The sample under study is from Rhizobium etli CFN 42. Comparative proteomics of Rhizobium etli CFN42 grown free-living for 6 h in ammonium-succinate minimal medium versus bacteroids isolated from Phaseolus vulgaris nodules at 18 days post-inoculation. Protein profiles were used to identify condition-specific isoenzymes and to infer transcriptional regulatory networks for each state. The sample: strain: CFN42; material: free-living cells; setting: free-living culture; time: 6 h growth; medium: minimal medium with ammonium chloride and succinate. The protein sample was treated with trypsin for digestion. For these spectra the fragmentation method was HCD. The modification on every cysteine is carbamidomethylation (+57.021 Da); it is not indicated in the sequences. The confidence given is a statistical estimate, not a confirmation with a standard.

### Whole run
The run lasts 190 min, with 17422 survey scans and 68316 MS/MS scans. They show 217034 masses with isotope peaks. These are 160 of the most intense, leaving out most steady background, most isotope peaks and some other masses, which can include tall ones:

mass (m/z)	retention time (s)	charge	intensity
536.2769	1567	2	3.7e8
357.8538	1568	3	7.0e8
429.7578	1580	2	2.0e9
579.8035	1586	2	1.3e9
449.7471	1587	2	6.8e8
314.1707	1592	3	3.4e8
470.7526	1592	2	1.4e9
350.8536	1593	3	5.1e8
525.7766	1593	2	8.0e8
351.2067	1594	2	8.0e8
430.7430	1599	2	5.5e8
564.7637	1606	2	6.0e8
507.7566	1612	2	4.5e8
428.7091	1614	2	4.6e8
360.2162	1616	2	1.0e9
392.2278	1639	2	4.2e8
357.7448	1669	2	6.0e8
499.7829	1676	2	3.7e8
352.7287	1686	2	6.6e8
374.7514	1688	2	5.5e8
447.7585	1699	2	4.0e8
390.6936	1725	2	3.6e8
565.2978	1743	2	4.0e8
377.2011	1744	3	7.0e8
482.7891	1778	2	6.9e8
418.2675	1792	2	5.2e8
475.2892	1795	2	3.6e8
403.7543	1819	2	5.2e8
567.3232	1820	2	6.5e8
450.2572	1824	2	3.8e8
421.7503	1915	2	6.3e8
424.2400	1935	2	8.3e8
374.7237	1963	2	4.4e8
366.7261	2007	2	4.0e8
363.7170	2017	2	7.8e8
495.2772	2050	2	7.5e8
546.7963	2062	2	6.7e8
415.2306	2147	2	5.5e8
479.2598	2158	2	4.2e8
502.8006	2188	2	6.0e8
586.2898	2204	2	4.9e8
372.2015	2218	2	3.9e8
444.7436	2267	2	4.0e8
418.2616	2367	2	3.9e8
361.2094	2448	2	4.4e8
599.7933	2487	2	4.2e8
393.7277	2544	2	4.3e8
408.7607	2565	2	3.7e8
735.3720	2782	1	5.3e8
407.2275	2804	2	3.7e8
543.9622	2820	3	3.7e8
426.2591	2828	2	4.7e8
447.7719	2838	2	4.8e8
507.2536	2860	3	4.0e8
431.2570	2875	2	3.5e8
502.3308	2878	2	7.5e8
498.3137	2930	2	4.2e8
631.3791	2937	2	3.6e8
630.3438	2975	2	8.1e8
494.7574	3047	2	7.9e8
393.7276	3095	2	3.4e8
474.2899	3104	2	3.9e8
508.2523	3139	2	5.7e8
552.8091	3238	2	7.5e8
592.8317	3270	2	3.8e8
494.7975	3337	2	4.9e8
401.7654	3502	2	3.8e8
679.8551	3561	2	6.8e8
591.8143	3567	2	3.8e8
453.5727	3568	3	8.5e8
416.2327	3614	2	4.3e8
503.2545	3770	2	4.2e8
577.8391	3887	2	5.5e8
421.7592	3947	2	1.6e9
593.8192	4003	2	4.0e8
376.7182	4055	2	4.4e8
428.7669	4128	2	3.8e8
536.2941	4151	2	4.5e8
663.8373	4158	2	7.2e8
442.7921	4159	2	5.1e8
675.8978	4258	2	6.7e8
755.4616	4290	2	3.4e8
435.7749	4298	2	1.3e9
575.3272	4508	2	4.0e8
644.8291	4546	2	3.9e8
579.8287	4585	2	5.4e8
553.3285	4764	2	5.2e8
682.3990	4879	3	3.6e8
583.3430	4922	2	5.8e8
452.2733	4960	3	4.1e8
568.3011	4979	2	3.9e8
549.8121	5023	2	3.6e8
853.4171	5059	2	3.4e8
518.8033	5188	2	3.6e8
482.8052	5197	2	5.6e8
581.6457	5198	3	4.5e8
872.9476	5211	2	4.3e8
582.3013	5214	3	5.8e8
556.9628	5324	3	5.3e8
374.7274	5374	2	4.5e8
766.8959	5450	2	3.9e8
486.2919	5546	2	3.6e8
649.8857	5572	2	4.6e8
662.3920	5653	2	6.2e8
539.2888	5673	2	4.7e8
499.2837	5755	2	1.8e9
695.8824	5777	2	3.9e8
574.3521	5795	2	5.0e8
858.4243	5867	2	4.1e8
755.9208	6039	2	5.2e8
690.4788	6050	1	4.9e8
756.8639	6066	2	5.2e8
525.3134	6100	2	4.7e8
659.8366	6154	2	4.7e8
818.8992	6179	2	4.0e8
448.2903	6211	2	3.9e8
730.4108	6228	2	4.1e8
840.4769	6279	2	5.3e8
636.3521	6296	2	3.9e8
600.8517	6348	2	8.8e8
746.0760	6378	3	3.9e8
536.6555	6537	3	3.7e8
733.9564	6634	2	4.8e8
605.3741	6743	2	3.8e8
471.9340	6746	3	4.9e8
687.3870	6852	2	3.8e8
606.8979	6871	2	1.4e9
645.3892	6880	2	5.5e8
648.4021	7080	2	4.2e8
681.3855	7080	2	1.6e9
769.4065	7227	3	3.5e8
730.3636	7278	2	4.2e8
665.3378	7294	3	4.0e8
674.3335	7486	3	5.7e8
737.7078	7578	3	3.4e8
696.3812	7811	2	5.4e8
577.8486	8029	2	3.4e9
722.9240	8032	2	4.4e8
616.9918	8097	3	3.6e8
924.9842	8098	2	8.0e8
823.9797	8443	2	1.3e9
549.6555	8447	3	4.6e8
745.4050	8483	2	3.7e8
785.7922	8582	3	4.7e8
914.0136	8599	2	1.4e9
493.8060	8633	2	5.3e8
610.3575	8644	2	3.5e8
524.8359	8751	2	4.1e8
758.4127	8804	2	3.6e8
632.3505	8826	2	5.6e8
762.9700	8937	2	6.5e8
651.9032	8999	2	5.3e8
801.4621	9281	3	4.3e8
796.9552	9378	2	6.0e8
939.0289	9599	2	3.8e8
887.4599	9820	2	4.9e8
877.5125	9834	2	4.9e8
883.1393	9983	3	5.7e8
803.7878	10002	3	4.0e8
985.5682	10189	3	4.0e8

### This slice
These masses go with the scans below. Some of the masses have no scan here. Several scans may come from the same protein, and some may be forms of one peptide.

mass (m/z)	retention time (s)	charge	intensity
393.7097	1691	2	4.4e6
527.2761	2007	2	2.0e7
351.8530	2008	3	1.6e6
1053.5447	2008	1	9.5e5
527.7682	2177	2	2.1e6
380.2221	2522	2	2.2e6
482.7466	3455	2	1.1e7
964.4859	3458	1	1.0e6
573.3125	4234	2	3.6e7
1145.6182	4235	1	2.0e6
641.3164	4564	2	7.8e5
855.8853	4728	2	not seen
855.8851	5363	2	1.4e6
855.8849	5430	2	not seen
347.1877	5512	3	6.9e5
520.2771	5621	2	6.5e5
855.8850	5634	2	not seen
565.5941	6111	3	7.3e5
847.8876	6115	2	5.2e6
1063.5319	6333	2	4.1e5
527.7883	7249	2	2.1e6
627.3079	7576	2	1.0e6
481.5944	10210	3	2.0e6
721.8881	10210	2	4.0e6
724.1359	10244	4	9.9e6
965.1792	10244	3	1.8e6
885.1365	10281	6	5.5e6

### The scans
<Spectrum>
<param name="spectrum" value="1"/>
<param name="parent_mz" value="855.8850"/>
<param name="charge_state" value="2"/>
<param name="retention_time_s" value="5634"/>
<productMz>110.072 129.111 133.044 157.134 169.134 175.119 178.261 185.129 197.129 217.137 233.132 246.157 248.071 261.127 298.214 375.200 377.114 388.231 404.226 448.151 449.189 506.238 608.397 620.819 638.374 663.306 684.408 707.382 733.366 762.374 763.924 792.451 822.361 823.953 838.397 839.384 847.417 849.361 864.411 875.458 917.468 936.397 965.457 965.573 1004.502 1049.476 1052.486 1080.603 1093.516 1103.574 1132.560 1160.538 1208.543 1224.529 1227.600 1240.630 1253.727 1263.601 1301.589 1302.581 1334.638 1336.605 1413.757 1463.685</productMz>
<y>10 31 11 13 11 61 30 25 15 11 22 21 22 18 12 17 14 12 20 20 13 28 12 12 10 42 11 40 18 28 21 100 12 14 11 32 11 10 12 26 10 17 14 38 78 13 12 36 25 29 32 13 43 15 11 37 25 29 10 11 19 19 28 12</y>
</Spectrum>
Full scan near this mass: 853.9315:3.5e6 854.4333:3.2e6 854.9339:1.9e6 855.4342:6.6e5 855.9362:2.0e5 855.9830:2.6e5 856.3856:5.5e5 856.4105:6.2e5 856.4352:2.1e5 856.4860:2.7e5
Possible peptides: {"M[+15.9949]LNQN[+0.9840]GATMQVMAER": "secure"}
Source protein: Ribosome maturation factor RimP (rimP, Q2KDZ2)
Ion assignments: y1 = 175.119, y3 = 375.200, y4 = 506.238, y6 = 733.366, y7 = 864.411, y8 = 965.457, y10 = 1093.516, y11 = 1208.543, y12 = 1336.605, b2 = 261.127, b2-CH4SO = 197.129, a2 = 233.132

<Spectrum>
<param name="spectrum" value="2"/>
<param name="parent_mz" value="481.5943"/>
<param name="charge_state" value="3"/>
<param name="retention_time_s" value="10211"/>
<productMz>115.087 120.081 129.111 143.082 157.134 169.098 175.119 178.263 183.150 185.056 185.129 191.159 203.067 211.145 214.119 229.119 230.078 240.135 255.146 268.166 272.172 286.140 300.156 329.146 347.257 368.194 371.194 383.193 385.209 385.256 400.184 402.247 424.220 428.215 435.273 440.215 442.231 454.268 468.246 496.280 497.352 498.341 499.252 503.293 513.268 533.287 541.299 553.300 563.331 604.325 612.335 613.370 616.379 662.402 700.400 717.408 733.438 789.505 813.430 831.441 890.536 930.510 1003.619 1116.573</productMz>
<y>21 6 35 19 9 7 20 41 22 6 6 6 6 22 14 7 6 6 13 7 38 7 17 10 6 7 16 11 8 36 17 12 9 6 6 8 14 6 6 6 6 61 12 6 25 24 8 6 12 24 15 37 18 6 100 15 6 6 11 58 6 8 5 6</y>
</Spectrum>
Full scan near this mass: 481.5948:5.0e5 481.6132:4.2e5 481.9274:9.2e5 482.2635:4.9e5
Possible peptides: {"AAALDAVMSDLLPR": "secure"}
Source protein: Ribose ABC transporter, substrate-binding protein (RHE_PD00087, Q8KIL5)
Ion assignments: y1 = 175.119, y2 = 272.172, y3 = 385.256, y4 = 498.341, y5 = 613.370, y6 = 700.400, y7 = 831.441, y8 = 930.510, y10 = 1116.573, b2 = 143.082, b3 = 214.119, b5 = 442.231, b6 = 513.268, b7 = 612.335, y2-NH3 = 255.146, y7-H2O = 813.430, b5-H2O = 424.220, a2 = 115.087, internal-AL-CO = 157.134, internal-LP-CO = 183.150, internal-SD-H2O = 185.056, internal-AL = 185.129, internal-SD = 203.067, internal-LP = 211.145, internal-LD = 229.119, internal-DAV = 286.140, internal-ALD = 300.156, internal-AALD = 371.194

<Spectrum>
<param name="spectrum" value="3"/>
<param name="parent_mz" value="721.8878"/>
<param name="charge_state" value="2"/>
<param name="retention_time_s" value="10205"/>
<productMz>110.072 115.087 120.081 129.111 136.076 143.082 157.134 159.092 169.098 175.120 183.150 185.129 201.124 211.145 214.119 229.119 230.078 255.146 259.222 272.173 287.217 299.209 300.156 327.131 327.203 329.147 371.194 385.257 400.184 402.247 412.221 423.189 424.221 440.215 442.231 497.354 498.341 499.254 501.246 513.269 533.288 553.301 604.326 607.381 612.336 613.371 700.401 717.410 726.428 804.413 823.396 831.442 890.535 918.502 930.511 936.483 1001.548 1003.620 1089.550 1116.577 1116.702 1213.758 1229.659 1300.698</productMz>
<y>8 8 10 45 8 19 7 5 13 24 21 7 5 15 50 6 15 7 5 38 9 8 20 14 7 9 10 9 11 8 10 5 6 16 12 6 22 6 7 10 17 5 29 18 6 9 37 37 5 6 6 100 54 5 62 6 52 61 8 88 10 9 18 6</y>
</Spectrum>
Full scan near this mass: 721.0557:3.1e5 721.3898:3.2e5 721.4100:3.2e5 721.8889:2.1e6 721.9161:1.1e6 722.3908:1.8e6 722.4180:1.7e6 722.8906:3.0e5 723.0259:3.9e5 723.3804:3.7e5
The same neutral mass as scan 2, at another charge and at about the same time. The peaks in common include that scan's y2, y3, y4, y5, y6, y7, y8 and y10.
Possible peptides: {"AAALDAVMSDLLPR": "secure"}
Source protein: Ribose ABC transporter, substrate-binding protein (RHE_PD00087, Q8KIL5)
Ion assignments: y1 = 175.120, y2 = 272.173, y3 = 385.257, y4 = 498.341, y5 = 613.371, y6 = 700.401, y7 = 831.442, y8 = 930.511, y9 = 1001.548, y10 = 1116.577, y11 = 1229.659, y12 = 1300.698, b2 = 143.082, b3 = 214.119, b4 = 327.203, b5 = 442.231, b6 = 513.269, b7 = 612.336, y2-NH3 = 255.146, b5-H2O = 424.221, a2 = 115.087, a4 = 299.209, internal-AL-CO = 157.134, internal-LP-CO = 183.150, internal-AL = 185.129, internal-LD-CO = 201.124, internal-LP = 211.145, internal-LD = 229.119, internal-ALD = 300.156, internal-AALD = 371.194

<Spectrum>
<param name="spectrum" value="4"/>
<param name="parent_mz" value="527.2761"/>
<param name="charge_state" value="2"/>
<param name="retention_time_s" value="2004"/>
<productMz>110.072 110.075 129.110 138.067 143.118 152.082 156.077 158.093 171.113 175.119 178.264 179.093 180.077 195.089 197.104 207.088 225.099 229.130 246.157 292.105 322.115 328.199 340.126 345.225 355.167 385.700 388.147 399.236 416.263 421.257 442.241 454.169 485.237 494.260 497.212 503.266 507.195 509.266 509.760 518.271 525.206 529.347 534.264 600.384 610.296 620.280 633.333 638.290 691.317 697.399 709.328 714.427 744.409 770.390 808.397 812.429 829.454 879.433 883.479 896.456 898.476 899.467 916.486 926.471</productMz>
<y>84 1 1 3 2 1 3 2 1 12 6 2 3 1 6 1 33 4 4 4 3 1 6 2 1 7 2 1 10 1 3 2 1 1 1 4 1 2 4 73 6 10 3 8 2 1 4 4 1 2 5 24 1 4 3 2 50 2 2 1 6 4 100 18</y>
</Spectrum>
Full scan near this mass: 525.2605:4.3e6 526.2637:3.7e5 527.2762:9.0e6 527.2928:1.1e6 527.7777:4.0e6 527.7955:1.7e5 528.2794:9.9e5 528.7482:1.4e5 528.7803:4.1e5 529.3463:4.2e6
Possible peptides: {"HSDNAIAVAR": "secure"}
Source protein: Probable O-acetylhomoserine sulfhydrylase protein (RHE_CH01577, Q2K9V7)
Ion assignments: y1 = 175.119, y2 = 246.157, y3 = 345.225, y4 = 416.263, y5 = 529.347, y6 = 600.384, y7 = 714.427, y8 = 829.454, y9 = 916.486, b2 = 225.099, b3 = 340.126, b4 = 454.169, b5 = 525.206, b6 = 638.290, b7 = 709.328, b7^2 = 355.167, b8 = 808.397, b9 = 879.433, y1-NH3 = 158.093, y2-NH3 = 229.130, y3-NH3 = 328.199, y4-NH3 = 399.236, y7-NH3 = 697.399, y8-NH3 = 812.429, y9-H2O = 898.476, y9-NH3 = 899.467, b2-H2O = 207.088, b3-H2O = 322.115, b5-H2O = 507.195, b6-H2O = 620.280, b7-H2O = 691.317, a2 = 197.104, a5 = 497.212, a6 = 610.296, prec-H2O^2 = 518.271, internal-SDNA = 388.147, immonium H = 110.072
Further peaks fit a co-eluting peptide: AVIHVQSSGR (2+), giving b2 = 171.113, b4 = 421.257, y5 = 534.264, y6 = 633.333, y7 = 770.390, y8 = 883.479

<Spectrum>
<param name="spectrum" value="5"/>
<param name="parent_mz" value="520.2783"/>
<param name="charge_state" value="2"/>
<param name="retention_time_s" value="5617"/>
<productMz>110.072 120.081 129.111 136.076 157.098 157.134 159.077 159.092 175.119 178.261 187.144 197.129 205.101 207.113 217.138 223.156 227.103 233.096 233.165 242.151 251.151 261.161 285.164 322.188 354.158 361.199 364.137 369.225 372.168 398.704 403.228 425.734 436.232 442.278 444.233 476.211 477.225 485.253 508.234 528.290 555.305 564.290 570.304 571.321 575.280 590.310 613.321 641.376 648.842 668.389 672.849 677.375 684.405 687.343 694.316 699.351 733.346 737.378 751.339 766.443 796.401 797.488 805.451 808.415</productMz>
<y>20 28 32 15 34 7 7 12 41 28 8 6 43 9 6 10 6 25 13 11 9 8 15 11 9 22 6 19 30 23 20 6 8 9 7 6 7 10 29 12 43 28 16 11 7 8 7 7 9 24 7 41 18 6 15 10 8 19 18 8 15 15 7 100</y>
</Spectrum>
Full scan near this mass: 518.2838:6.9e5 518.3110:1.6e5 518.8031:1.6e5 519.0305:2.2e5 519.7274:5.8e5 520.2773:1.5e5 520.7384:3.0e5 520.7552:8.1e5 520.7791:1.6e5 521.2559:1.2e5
Possible peptides: {"SFHIWPPR": "secure"}
Source protein: Ribose ABC transporter, substrate-binding protein (RHE_PD00087, Q8KIL5)
Ion assignments: y1 = 175.119, y3 = 369.225, y4 = 555.305, y5 = 668.389, y6 = 805.451, y6^2 = 403.228, b3 = 372.168, b4 = 485.253, b3-H2O = 354.158, a2 = 207.113, immonium H = 110.072, immonium F = 120.081, immonium W = 159.092
Further peaks fit a co-eluting peptide: TMMLQNFR (2+), giving b2 = 233.096, y2 = 322.188, b3 = 364.137, y3 = 436.232, y4 = 564.290, y5 = 677.375, y6 = 808.415

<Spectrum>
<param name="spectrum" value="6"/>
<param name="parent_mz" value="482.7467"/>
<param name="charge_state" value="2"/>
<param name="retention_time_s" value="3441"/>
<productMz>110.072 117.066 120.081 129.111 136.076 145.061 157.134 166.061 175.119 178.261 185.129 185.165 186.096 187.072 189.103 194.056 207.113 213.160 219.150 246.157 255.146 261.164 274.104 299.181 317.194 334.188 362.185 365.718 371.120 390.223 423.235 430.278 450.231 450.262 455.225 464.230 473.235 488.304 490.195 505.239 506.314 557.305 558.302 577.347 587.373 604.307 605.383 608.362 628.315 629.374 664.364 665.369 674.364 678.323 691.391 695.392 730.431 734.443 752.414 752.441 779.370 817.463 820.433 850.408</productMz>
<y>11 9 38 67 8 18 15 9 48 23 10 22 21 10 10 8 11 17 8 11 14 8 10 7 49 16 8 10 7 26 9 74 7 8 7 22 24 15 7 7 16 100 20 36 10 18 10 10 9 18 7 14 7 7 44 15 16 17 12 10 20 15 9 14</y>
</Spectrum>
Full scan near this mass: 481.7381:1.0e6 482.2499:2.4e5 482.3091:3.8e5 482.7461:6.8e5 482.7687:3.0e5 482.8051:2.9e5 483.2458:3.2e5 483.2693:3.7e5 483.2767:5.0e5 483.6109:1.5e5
Possible peptides: {"SGENFIAAR": "secure"}
Source protein: Probable O-acetylhomoserine sulfhydrylase protein (RHE_CH01577, Q2K9V7)
Ion assignments: y1 = 175.119, y2 = 246.157, y3 = 317.194, y4 = 430.278, y5 = 577.347, y6 = 691.391, y7 = 820.433, b2 = 145.061, b3 = 274.104, y3-H2O = 299.181, y6-NH3 = 674.364, b4-NH3 = 371.120, a2 = 117.066, immonium F = 120.081

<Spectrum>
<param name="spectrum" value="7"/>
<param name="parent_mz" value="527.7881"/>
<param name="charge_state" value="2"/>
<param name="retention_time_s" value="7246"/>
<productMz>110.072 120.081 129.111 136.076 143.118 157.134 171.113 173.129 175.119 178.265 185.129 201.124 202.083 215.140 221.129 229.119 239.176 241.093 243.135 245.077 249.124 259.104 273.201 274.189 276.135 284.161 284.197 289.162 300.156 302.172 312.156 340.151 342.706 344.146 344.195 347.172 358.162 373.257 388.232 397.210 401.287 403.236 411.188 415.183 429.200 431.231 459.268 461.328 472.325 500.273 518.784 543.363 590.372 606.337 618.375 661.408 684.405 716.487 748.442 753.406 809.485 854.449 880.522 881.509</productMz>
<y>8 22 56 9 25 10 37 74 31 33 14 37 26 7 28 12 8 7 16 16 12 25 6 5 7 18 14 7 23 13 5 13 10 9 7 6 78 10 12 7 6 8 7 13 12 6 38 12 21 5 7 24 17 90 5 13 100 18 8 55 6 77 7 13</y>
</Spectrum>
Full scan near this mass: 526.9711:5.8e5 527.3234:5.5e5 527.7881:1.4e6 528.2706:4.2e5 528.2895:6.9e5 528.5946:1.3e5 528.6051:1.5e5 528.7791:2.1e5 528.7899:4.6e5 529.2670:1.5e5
Possible peptides: {"SLTFFAVNR": "secure"}
Source protein: non-reducing end alpha-L-arabinofuranosidase (RHE_PE00195, Q2K0I6)
Ion assignments: y1 = 175.119, y2 = 289.162, y3 = 388.232, y4 = 459.268, y5 = 606.337, y6 = 753.406, y7 = 854.449, b2 = 201.124, b3 = 302.172, b3-H2O = 284.161, b4-H2O = 431.231, a2 = 173.129, prec-H2O^2 = 518.784, immonium F = 120.081

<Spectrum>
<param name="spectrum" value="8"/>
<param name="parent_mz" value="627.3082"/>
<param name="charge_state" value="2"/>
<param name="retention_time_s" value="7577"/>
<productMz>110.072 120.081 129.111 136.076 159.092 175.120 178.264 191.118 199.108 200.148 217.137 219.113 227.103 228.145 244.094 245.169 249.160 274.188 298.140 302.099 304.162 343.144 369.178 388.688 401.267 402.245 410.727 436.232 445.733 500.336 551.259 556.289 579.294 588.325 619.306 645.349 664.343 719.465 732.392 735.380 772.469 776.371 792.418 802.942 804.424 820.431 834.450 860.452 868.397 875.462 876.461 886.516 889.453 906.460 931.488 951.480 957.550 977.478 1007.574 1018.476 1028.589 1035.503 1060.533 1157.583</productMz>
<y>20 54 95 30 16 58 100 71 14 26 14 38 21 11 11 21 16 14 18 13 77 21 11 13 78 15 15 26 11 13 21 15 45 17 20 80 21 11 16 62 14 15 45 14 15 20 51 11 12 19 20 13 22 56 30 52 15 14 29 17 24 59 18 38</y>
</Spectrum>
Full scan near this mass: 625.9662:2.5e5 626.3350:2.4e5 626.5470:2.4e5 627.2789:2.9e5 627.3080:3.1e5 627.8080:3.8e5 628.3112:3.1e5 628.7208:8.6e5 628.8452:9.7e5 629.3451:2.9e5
Possible peptides: {"AFENFGWQVR": "secure"}
Source protein: Probable O-acetylhomoserine sulfhydrylase protein (RHE_CH01577, Q2K9V7)
Ion assignments: y1 = 175.120, y2 = 274.188, y3 = 402.245, y4 = 588.325, y5 = 645.349, y6 = 792.418, y7 = 906.460, y8 = 1035.503, b2 = 219.113, y8-NH3 = 1018.476, a2 = 191.118, immonium F = 120.081, immonium W = 159.092

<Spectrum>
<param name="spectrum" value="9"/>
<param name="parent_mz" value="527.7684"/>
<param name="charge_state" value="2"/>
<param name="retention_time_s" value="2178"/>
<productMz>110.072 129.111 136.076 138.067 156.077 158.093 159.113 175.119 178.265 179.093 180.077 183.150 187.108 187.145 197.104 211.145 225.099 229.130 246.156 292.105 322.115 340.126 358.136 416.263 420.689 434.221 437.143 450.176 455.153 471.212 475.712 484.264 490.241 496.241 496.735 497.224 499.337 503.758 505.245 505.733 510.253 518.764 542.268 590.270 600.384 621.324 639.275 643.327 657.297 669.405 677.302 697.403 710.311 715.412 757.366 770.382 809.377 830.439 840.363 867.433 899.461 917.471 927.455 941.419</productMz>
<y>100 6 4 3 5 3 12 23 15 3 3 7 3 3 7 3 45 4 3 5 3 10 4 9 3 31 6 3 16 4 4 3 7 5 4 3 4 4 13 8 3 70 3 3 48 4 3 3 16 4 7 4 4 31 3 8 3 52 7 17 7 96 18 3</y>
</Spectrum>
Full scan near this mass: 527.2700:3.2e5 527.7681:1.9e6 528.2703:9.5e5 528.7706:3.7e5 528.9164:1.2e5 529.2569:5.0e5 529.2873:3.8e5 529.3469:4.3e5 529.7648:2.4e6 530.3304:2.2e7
Against scan 4, the neutral mass is about 0.98 Da heavier. The peaks in common include scan 4's b2, b3, y1, y2, y4 and y6. Shifted by that mass: that scan's b4 to 455.153, b6 to 639.275, b7 to 710.311, b8 to 809.377, y7 to 715.412.
Possible peptides: {"HSDN[+0.9840]AIAVAR": "secure"}
Source protein: Probable O-acetylhomoserine sulfhydrylase protein (RHE_CH01577, Q2K9V7)
Ion assignments: y1 = 175.119, y2 = 246.156, y4 = 416.263, y6 = 600.384, y7 = 715.412, y8 = 830.439, y9 = 917.471, b2 = 225.099, b3 = 340.126, b4 = 455.153, b6 = 639.275, b7 = 710.311, b8 = 809.377, y1-NH3 = 158.093, y2-NH3 = 229.130, y9-H2O = 899.461, b3-H2O = 322.115, b4-H2O = 437.143, a2 = 197.104, prec-H2O^2 = 518.764, immonium H = 110.072

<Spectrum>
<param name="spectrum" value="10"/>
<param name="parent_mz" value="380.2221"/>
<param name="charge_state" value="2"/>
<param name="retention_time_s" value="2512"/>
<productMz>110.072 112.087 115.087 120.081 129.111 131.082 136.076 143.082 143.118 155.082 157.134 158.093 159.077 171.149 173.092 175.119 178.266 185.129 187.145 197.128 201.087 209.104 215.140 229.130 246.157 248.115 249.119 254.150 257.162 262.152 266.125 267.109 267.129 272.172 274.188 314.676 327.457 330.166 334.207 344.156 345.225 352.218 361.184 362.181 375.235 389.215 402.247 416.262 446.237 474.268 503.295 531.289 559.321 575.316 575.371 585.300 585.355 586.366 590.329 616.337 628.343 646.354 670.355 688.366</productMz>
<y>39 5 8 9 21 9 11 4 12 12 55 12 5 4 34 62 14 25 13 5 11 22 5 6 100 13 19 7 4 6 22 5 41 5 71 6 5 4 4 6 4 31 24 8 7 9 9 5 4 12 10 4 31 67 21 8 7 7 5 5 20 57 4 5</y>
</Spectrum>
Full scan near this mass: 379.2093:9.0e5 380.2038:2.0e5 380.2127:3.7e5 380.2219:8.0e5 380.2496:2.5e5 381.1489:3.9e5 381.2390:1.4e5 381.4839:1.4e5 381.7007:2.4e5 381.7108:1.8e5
Possible peptides: {"IATIDAR": "secure"}
Source protein: non-reducing end alpha-L-arabinofuranosidase (RHE_PE00195, Q2K0I6)
Ion assignments: y1 = 175.119, y2 = 246.157, y3 = 361.184, y4 = 474.268, y5 = 575.316, y6 = 646.354, b2 = 185.129, y1-NH3 = 158.093, y2-NH3 = 229.130, y3-NH3 = 344.156, y6-H2O = 628.343, y6-H2O^2 = 314.676, a2 = 157.134, internal-AT-H2O = 155.082, internal-AT = 173.092, internal-TI-CO = 187.145, internal-TI-H2O = 197.128, internal-TI = 215.140, internal-TID = 330.166, immonium R-NH3 = 112.087

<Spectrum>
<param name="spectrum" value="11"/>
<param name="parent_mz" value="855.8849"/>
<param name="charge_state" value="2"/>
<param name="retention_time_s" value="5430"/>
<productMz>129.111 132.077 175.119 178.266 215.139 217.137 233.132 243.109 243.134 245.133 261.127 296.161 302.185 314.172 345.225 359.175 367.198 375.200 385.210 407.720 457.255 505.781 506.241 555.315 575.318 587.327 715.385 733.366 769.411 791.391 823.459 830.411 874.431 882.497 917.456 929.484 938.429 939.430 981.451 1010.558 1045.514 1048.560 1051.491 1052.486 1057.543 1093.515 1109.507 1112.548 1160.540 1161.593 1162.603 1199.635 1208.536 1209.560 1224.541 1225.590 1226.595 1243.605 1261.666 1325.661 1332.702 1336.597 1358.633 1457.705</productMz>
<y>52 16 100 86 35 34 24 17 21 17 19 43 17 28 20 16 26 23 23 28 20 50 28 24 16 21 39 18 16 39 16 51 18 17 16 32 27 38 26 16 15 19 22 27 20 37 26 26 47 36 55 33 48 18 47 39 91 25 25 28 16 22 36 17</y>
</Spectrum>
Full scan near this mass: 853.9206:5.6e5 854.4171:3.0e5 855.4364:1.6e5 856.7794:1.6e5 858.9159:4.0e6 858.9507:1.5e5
Same precursor as scan 1, but 3 min earlier. A modification may sit on another residue here, which would move the fragments between the two sites. Shared peaks include scan 1's y1, y3, y4 and y6.
Possible peptides: {"MLNQN[+0.9840]GATM[+15.9949]QVMAER": "probable"}
Source protein: Ribosome maturation factor RimP (rimP, Q2KDZ2)
Ion assignments: y1 = 175.119, y3 = 375.200, y4 = 506.241, y6 = 733.366, y8 = 981.451, y9 = 1052.486, y10 = 1109.507, y11 = 1224.541, b2 = 245.133, b3 = 359.175, y8-CH4SO = 917.456, y10-CH4SO = 1045.514, y11-CH4SO = 1160.540, a2 = 217.137

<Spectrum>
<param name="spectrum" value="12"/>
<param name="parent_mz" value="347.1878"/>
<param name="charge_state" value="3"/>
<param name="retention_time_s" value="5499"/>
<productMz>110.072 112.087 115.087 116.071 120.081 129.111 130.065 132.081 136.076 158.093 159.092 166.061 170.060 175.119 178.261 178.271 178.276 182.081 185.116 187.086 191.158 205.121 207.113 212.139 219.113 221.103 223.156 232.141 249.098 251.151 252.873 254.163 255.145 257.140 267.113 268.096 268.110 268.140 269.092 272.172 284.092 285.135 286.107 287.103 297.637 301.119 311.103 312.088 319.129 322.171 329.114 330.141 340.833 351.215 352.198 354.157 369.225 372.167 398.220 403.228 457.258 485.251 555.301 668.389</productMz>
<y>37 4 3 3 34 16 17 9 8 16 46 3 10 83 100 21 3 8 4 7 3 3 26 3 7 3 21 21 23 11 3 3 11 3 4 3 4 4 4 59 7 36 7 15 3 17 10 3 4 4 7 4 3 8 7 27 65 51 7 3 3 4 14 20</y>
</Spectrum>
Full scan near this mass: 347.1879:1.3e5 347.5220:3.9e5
Same neutral mass as scan 5, at another charge, but 2 min earlier. Shared peaks include that scan's b3, b4, y1, y3, y4, y5 and y6^2.
Possible peptides: {"SFHIWPPR": "secure"}
Source protein: Ribose ABC transporter, substrate-binding protein (RHE_PD00087, Q8KIL5)
Ion assignments: y1 = 175.119, y2 = 272.172, y3 = 369.225, y3^2 = 185.116, y4 = 555.301, y5 = 668.389, y6^2 = 403.228, b3 = 372.167, b4 = 485.251, y1-NH3 = 158.093, y2-H2O = 254.163, y2-NH3 = 255.145, y3-H2O = 351.215, y3-NH3 = 352.198, b3-H2O = 354.157, a2 = 207.113, a4 = 457.258, internal-HI-CO = 223.156, internal-HI = 251.151, internal-FH-CO = 257.140, internal-FH = 285.135, internal-FHI = 398.220, immonium H = 110.072, immonium R-NH3 = 112.087, immonium F = 120.081, immonium W = 159.092

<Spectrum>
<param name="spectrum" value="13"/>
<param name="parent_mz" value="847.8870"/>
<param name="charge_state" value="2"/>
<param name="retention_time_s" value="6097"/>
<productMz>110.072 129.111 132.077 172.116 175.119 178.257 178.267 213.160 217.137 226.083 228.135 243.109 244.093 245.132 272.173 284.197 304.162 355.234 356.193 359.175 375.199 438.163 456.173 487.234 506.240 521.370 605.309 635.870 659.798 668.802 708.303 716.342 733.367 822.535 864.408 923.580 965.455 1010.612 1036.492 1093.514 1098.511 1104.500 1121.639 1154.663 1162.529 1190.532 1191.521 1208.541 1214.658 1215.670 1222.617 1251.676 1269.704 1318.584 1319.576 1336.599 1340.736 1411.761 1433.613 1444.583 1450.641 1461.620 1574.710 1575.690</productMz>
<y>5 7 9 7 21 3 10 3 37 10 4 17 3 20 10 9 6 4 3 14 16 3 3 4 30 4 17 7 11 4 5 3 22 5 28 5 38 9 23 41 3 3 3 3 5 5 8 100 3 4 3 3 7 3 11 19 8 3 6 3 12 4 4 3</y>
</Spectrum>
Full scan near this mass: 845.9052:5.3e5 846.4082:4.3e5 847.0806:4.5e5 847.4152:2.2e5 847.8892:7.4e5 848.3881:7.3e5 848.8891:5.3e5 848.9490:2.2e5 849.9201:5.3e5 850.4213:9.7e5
Relative to scan 11, this peptide measures about 16.00 Da lighter. Shared peaks include that scan's b2, b3, y1, y3, y4 and y6. Moved by the same mass: that scan's y8 to 965.455, y9 to 1036.492, y10 to 1093.514, y11 to 1208.541.
Possible peptides: {"MLNQN[+0.9840]GATMQVMAER": "secure"}
Source protein: Ribosome maturation factor RimP (rimP, Q2KDZ2)
Ion assignments: y1 = 175.119, y2 = 304.162, y3 = 375.199, y4 = 506.240, y5 = 605.309, y6 = 733.367, y7 = 864.408, y8 = 965.455, y9 = 1036.492, y10 = 1093.514, y11 = 1208.541, y12 = 1336.599, y12^2 = 668.802, y13 = 1450.641, b2 = 245.132, b3 = 359.175, b4 = 487.234, y6-NH3 = 716.342, y11-H2O = 1190.532, y11-NH3 = 1191.521, y12-H2O = 1318.584, y12-NH3 = 1319.576, y12-H2O^2 = 659.798, y13-NH3 = 1433.613, a2 = 217.137, internal-LN = 228.135, internal-NQ = 243.109, internal-QN[+0.9840] = 244.093, internal-LNQ = 356.193

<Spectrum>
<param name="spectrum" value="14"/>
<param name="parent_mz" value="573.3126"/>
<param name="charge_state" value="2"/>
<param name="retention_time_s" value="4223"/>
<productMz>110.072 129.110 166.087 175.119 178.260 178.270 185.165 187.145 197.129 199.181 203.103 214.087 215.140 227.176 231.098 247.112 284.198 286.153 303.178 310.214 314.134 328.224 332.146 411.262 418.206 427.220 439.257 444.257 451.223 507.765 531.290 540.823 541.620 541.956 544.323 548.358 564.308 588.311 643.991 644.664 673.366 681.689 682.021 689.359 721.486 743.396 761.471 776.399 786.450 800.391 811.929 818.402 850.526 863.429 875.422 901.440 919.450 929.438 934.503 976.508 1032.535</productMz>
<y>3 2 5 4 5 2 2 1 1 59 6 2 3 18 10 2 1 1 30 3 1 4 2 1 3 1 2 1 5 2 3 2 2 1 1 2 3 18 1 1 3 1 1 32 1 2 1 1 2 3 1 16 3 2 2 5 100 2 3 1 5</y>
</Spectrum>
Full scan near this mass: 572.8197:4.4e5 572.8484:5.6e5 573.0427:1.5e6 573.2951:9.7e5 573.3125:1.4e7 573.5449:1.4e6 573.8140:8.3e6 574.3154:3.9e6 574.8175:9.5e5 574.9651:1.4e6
Possible peptides: {"LITETGLDQR": "secure"}
Source protein: Ribosome maturation factor RimP (rimP, Q2KDZ2)
Ion assignments: y1 = 175.119, y2 = 303.178, y3 = 418.206, y4 = 531.290, y5 = 588.311, y6 = 689.359, y7 = 818.402, y8 = 919.450, y9 = 1032.535, b2 = 227.176, b3 = 328.224, y2-NH3 = 286.153, y7-H2O = 800.391, y8-H2O = 901.440, y8-H2O^2 = 451.223, y9-H2O^2 = 507.765, b3-H2O = 310.214, b4-H2O = 439.257, a2 = 199.181, prec-H2O^2 = 564.308, internal-IT-CO = 187.145, internal-IT-H2O = 197.129, internal-TE-CO = 203.103, internal-IT = 215.140, internal-TE = 231.098, internal-TET-H2O = 314.134, internal-TET = 332.146

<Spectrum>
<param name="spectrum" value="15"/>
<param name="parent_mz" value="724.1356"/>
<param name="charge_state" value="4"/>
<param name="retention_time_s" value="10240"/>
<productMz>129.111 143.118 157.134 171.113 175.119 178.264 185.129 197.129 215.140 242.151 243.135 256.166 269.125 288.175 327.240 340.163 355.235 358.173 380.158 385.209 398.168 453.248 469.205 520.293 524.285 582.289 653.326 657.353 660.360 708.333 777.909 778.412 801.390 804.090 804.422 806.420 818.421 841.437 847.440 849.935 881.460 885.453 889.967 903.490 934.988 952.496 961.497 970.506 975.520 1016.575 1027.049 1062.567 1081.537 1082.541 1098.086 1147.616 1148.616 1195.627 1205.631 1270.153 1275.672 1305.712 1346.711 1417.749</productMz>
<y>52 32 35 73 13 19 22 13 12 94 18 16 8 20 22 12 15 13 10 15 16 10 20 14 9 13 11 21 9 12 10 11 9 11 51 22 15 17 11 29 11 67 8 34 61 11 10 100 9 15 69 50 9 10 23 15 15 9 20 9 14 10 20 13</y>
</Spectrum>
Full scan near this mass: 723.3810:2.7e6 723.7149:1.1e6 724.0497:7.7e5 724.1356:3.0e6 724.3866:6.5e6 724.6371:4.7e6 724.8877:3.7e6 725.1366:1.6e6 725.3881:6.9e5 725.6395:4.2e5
Possible peptides: {"VAALEGGTAALAVASGHAAQMIVFHTIMR": "secure"}
Source protein: Probable O-acetylhomoserine sulfhydrylase protein (RHE_CH01577, Q2K9V7)
Ion assignments: y1 = 175.119, y4 = 520.293, y5 = 657.353, y6 = 804.422, y7 = 903.490, y8 = 1016.575, y9 = 1147.616, y10 = 1275.672, y11 = 1346.711, y12 = 1417.749, y13^2 = 777.909, y14^2 = 806.420, y15^2 = 849.935, y16^2 = 885.453, y17^2 = 934.988, y18^2 = 970.506, y19^2 = 1027.049, y20^2 = 1062.567, y21^2 = 1098.086, y22^2 = 1148.616, y24^2 = 1205.631, y24^3 = 804.090, y25^2 = 1270.153, b2 = 171.113, b3 = 242.151, b4 = 355.235, b10 = 841.437, y18-H2O^2 = 961.497, a2 = 143.118, a4 = 327.240, internal-AL-CO = 157.134, internal-AL = 185.129, internal-TI-H2O = 197.129, internal-TI = 215.140, internal-LE = 243.135, internal-AAL = 256.166, internal-AALE = 385.209, y13^2 13C = 778.412

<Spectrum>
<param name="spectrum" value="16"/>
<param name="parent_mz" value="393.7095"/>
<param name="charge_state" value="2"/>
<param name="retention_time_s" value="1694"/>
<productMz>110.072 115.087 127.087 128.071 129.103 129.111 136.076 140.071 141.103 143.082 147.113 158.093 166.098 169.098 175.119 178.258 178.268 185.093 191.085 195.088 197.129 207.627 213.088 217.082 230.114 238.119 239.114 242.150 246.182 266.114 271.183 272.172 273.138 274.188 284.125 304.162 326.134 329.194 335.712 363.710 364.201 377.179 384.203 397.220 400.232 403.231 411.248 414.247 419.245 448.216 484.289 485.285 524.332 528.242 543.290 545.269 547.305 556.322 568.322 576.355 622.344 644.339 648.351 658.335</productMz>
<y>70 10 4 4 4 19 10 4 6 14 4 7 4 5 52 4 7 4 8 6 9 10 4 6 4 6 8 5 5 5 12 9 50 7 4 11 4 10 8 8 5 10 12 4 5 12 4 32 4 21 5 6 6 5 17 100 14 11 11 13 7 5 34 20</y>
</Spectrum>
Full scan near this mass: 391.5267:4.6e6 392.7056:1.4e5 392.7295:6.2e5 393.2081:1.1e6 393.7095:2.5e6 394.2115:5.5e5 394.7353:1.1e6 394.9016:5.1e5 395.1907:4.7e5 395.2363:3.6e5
Possible peptides: {"AAVPASDR": "probable"}
Source protein: Probable transporter permease protein (RHE_CH03503, Q2K4H7)
Ion assignments: y1 = 175.119, y3 = 377.179, y4 = 448.216, y5 = 545.269, y5^2 = 273.138, y6 = 644.339, b2 = 143.082, b3 = 242.150, y1-NH3 = 158.093, y5-NH3 = 528.242, a2 = 115.087

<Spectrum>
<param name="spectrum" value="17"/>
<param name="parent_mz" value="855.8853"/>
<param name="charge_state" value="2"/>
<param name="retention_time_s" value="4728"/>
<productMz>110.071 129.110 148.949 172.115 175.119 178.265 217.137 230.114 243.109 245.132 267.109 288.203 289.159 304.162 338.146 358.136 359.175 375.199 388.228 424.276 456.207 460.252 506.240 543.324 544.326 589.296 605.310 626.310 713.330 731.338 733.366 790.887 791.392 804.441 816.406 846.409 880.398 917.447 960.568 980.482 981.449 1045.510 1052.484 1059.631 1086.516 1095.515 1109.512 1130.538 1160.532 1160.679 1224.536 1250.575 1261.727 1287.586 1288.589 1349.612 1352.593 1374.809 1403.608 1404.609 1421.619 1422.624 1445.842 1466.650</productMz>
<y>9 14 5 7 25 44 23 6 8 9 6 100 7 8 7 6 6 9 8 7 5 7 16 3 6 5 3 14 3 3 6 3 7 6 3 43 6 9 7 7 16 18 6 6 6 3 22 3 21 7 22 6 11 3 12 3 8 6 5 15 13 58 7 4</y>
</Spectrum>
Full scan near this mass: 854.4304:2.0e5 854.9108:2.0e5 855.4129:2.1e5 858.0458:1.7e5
Same precursor as scan 1, but 15 min earlier. A modification may sit on another residue here, which would move the fragments between the two sites. Shared peaks include that scan's y1, y3, y4 and y6.
Possible peptides: {"MLNQN[+0.9840]GATM[+15.9949]QVMAER": "secure"}
Source protein: Ribosome maturation factor RimP (rimP, Q2KDZ2)
Ion assignments: y1 = 175.119, y2 = 304.162, y3 = 375.199, y4 = 506.240, y5 = 605.310, y6 = 733.366, y7 = 880.398, y8 = 981.449, y9 = 1052.484, y10 = 1109.512, y11 = 1224.536, y12 = 1352.593, y13 = 1466.650, b2 = 245.132, b3 = 359.175, y7-CH4SO = 816.406, y8-CH4SO = 917.447, y10-CH4SO = 1045.510, y11-CH4SO = 1160.532, y12-CH4SO = 1288.589, a2 = 217.137, internal-GAT = 230.114, internal-NQN[+0.9840] = 358.136

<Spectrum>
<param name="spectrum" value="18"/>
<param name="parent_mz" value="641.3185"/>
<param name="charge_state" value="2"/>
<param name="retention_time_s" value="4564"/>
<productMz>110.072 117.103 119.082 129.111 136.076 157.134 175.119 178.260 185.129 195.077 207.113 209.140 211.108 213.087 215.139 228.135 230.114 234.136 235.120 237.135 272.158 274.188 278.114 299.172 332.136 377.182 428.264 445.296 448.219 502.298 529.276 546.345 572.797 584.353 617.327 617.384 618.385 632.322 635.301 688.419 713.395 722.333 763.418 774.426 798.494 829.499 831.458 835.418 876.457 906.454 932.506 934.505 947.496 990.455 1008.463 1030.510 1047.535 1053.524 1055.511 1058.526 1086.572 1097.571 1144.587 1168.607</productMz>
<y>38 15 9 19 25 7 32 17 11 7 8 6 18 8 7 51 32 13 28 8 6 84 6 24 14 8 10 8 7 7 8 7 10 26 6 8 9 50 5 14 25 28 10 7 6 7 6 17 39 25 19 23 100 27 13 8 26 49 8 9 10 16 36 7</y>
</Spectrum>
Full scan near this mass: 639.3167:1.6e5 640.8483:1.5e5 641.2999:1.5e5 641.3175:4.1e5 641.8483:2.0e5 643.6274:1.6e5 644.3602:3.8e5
Possible peptides: {"HPDTTLDLDVR": "probable"}
Source protein: non-reducing end alpha-L-arabinofuranosidase (RHE_PE00195, Q2K0I6)
Ion assignments: y1 = 175.119, y2 = 274.188, y4 = 502.298, y5 = 617.327, y7 = 831.458, y8 = 932.506, y9 = 1047.535, y10 = 1144.587, y10^2 = 572.797, b2 = 235.120, b9 = 1008.463, y9-NH3 = 1030.510, b3-H2O = 332.136, b9-H2O = 990.455, prec-H2O^2 = 632.322, immonium H = 110.072

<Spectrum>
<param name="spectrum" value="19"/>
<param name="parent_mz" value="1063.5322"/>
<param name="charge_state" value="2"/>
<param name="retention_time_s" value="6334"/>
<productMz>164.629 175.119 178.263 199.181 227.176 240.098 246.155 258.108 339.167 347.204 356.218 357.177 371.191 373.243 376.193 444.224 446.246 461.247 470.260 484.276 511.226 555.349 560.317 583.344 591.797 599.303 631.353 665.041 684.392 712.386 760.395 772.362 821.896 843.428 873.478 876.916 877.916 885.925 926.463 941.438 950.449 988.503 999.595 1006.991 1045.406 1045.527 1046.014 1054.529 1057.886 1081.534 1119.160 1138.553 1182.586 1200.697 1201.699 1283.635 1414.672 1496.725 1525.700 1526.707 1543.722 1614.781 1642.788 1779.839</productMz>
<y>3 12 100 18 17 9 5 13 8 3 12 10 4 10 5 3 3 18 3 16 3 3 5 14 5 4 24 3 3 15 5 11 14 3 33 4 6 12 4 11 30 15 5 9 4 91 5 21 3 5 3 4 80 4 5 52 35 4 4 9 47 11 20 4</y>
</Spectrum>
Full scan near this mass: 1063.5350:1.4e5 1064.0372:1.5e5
Possible peptides: {"LIEQVEMTHGDLEAVNTAR": "secure"}
Source protein: non-reducing end alpha-L-arabinofuranosidase (RHE_PE00195, Q2K0I6)
Ion assignments: y1 = 175.119, y2 = 246.155, y3 = 347.204, y4 = 461.247, y5 = 560.317, y6 = 631.353, y7 = 760.395, y8 = 873.478, y9 = 988.503, y10 = 1045.527, y11 = 1182.586, y11^2 = 591.797, y12 = 1283.635, y13 = 1414.672, y14 = 1543.722, y14^2 = 772.362, y15 = 1642.788, y15^2 = 821.896, y16^2 = 885.925, y17^2 = 950.449, y18^2 = 1006.991, b2 = 227.176, b3 = 356.218, b4 = 484.276, b5 = 583.344, b6 = 712.386, b7 = 843.428, b9 = 1081.534, b10 = 1138.553, y4-NH3 = 444.224, y14-H2O = 1525.700, y16-H2O^2 = 876.916, y17-H2O^2 = 941.438, b8-H2O = 926.463, a2 = 199.181, a5 = 555.349, a6 = 684.392, prec-H2O^2 = 1054.529, internal-EQ-H2O = 240.098, internal-EQ = 258.108, internal-EQV-H2O = 339.167, internal-EQV = 357.177, internal-IEQ = 371.191, internal-IEQV = 470.260

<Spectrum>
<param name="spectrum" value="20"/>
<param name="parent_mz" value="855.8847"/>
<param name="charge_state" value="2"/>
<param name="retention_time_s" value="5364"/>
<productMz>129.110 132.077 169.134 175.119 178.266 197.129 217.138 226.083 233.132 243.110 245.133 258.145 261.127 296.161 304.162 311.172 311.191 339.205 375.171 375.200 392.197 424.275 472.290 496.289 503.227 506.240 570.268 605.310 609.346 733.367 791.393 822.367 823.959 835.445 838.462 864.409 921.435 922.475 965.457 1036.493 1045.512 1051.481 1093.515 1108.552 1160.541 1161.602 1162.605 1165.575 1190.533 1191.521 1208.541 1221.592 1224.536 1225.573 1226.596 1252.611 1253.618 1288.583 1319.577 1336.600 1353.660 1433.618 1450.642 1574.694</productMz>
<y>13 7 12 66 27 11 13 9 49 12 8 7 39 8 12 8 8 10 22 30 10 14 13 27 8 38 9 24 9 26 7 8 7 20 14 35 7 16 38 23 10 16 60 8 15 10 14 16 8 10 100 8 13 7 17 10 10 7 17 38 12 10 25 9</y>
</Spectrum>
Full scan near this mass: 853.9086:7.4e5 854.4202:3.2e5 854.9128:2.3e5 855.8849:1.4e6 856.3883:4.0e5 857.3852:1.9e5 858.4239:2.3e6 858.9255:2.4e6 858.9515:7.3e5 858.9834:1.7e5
The same precursor as scan 11. A modification may sit on another residue here, which would move the fragments between the two sites. The peaks in common include scan 11's y1, y3, y4 and y6.
Possible peptides: {"M[+15.9949]LNQN[+0.9840]GATMQVMAER": "secure"}
Source protein: Ribosome maturation factor RimP (rimP, Q2KDZ2)
Ion assignments: y1 = 175.119, y2 = 304.162, y3 = 375.200, y4 = 506.240, y5 = 605.310, y6 = 733.367, y7 = 864.409, y8 = 965.457, y9 = 1036.493, y10 = 1093.515, y11 = 1208.541, y12 = 1336.600, y13 = 1450.642, b2 = 261.127, b3 = 375.171, b4 = 503.227, y11-H2O = 1190.533, y11-NH3 = 1191.521, y12-NH3 = 1319.577, y13-NH3 = 1433.618, b2-CH4SO = 197.129, b3-CH4SO = 311.172, a2 = 233.132, internal-NQ = 243.110

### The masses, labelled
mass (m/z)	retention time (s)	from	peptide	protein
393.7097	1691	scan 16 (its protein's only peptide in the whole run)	AAVPASDR	Probable transporter permease protein (Q2K4H7) (rests on one peptide)
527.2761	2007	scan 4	HSDNAIAVAR	Probable O-acetylhomoserine sulfhydrylase protein (Q2K9V7)
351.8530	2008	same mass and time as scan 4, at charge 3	HSDNAIAVAR	Probable O-acetylhomoserine sulfhydrylase protein (Q2K9V7)
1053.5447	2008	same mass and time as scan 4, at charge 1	HSDNAIAVAR	Probable O-acetylhomoserine sulfhydrylase protein (Q2K9V7)
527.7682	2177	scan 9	HSDN[+0.9840]AIAVAR	Probable O-acetylhomoserine sulfhydrylase protein (Q2K9V7)
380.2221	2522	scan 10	IATIDAR	non-reducing end alpha-L-arabinofuranosidase (Q2K0I6)
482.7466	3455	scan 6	SGENFIAAR	Probable O-acetylhomoserine sulfhydrylase protein (Q2K9V7)
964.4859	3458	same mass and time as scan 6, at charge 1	SGENFIAAR	Probable O-acetylhomoserine sulfhydrylase protein (Q2K9V7)
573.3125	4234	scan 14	LITETGLDQR	rimP
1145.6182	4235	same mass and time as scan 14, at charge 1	LITETGLDQR	rimP
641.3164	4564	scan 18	HPDTTLDLDVR	non-reducing end alpha-L-arabinofuranosidase (Q2K0I6)
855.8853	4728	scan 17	MLNQN[+0.9840]GATM[+15.9949]QVMAER	rimP
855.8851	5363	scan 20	M[+15.9949]LNQN[+0.9840]GATMQVMAER	rimP
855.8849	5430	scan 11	MLNQN[+0.9840]GATM[+15.9949]QVMAER	rimP
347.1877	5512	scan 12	SFHIWPPR	Ribose ABC transporter, substrate-binding protein (Q8KIL5)
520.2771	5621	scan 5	SFHIWPPR	Ribose ABC transporter, substrate-binding protein (Q8KIL5)
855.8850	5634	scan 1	M[+15.9949]LNQN[+0.9840]GATMQVMAER	rimP
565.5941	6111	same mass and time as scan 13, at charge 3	MLNQN[+0.9840]GATMQVMAER	rimP
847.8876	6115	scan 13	MLNQN[+0.9840]GATMQVMAER	rimP
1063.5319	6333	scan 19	LIEQVEMTHGDLEAVNTAR	non-reducing end alpha-L-arabinofuranosidase (Q2K0I6)
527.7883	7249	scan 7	SLTFFAVNR	non-reducing end alpha-L-arabinofuranosidase (Q2K0I6)
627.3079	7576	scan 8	AFENFGWQVR	Probable O-acetylhomoserine sulfhydrylase protein (Q2K9V7)
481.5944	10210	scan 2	AAALDAVMSDLLPR	Ribose ABC transporter, substrate-binding protein (Q8KIL5)
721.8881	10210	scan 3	AAALDAVMSDLLPR	Ribose ABC transporter, substrate-binding protein (Q8KIL5)
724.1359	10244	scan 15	VAALEGGTAALAVASGHAAQMIVFHTIMR	Probable O-acetylhomoserine sulfhydrylase protein (Q2K9V7)
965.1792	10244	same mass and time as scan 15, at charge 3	VAALEGGTAALAVASGHAAQMIVFHTIMR	Probable O-acetylhomoserine sulfhydrylase protein (Q2K9V7)
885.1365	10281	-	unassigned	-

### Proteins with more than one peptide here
- Scans 1, 11, 13, 14, 17 and 20: 2 peptides of Ribosome maturation factor RimP (rimP, Q2KDZ2). These scans cover residues 12-21 and 42-56 of its 198 residues.
- Scans 2, 3, 5 and 12: 2 peptides of Ribose ABC transporter, substrate-binding protein (RHE_PD00087, Q8KIL5). These scans cover residues 78-91 and 300-307 of its 388 residues.
- Scans 4, 6, 8, 9 and 15: 4 peptides of Probable O-acetylhomoserine sulfhydrylase protein (RHE_CH01577, Q2K9V7). These scans cover residues 72-109, 122-131 and 298-307 of its 427 residues.
- Scans 7, 10, 18 and 19: 4 peptides of non-reducing end alpha-L-arabinofuranosidase (RHE_PE00195, Q2K0I6). These scans cover residues 13-19, 420-439 and 448-466 of its 502 residues.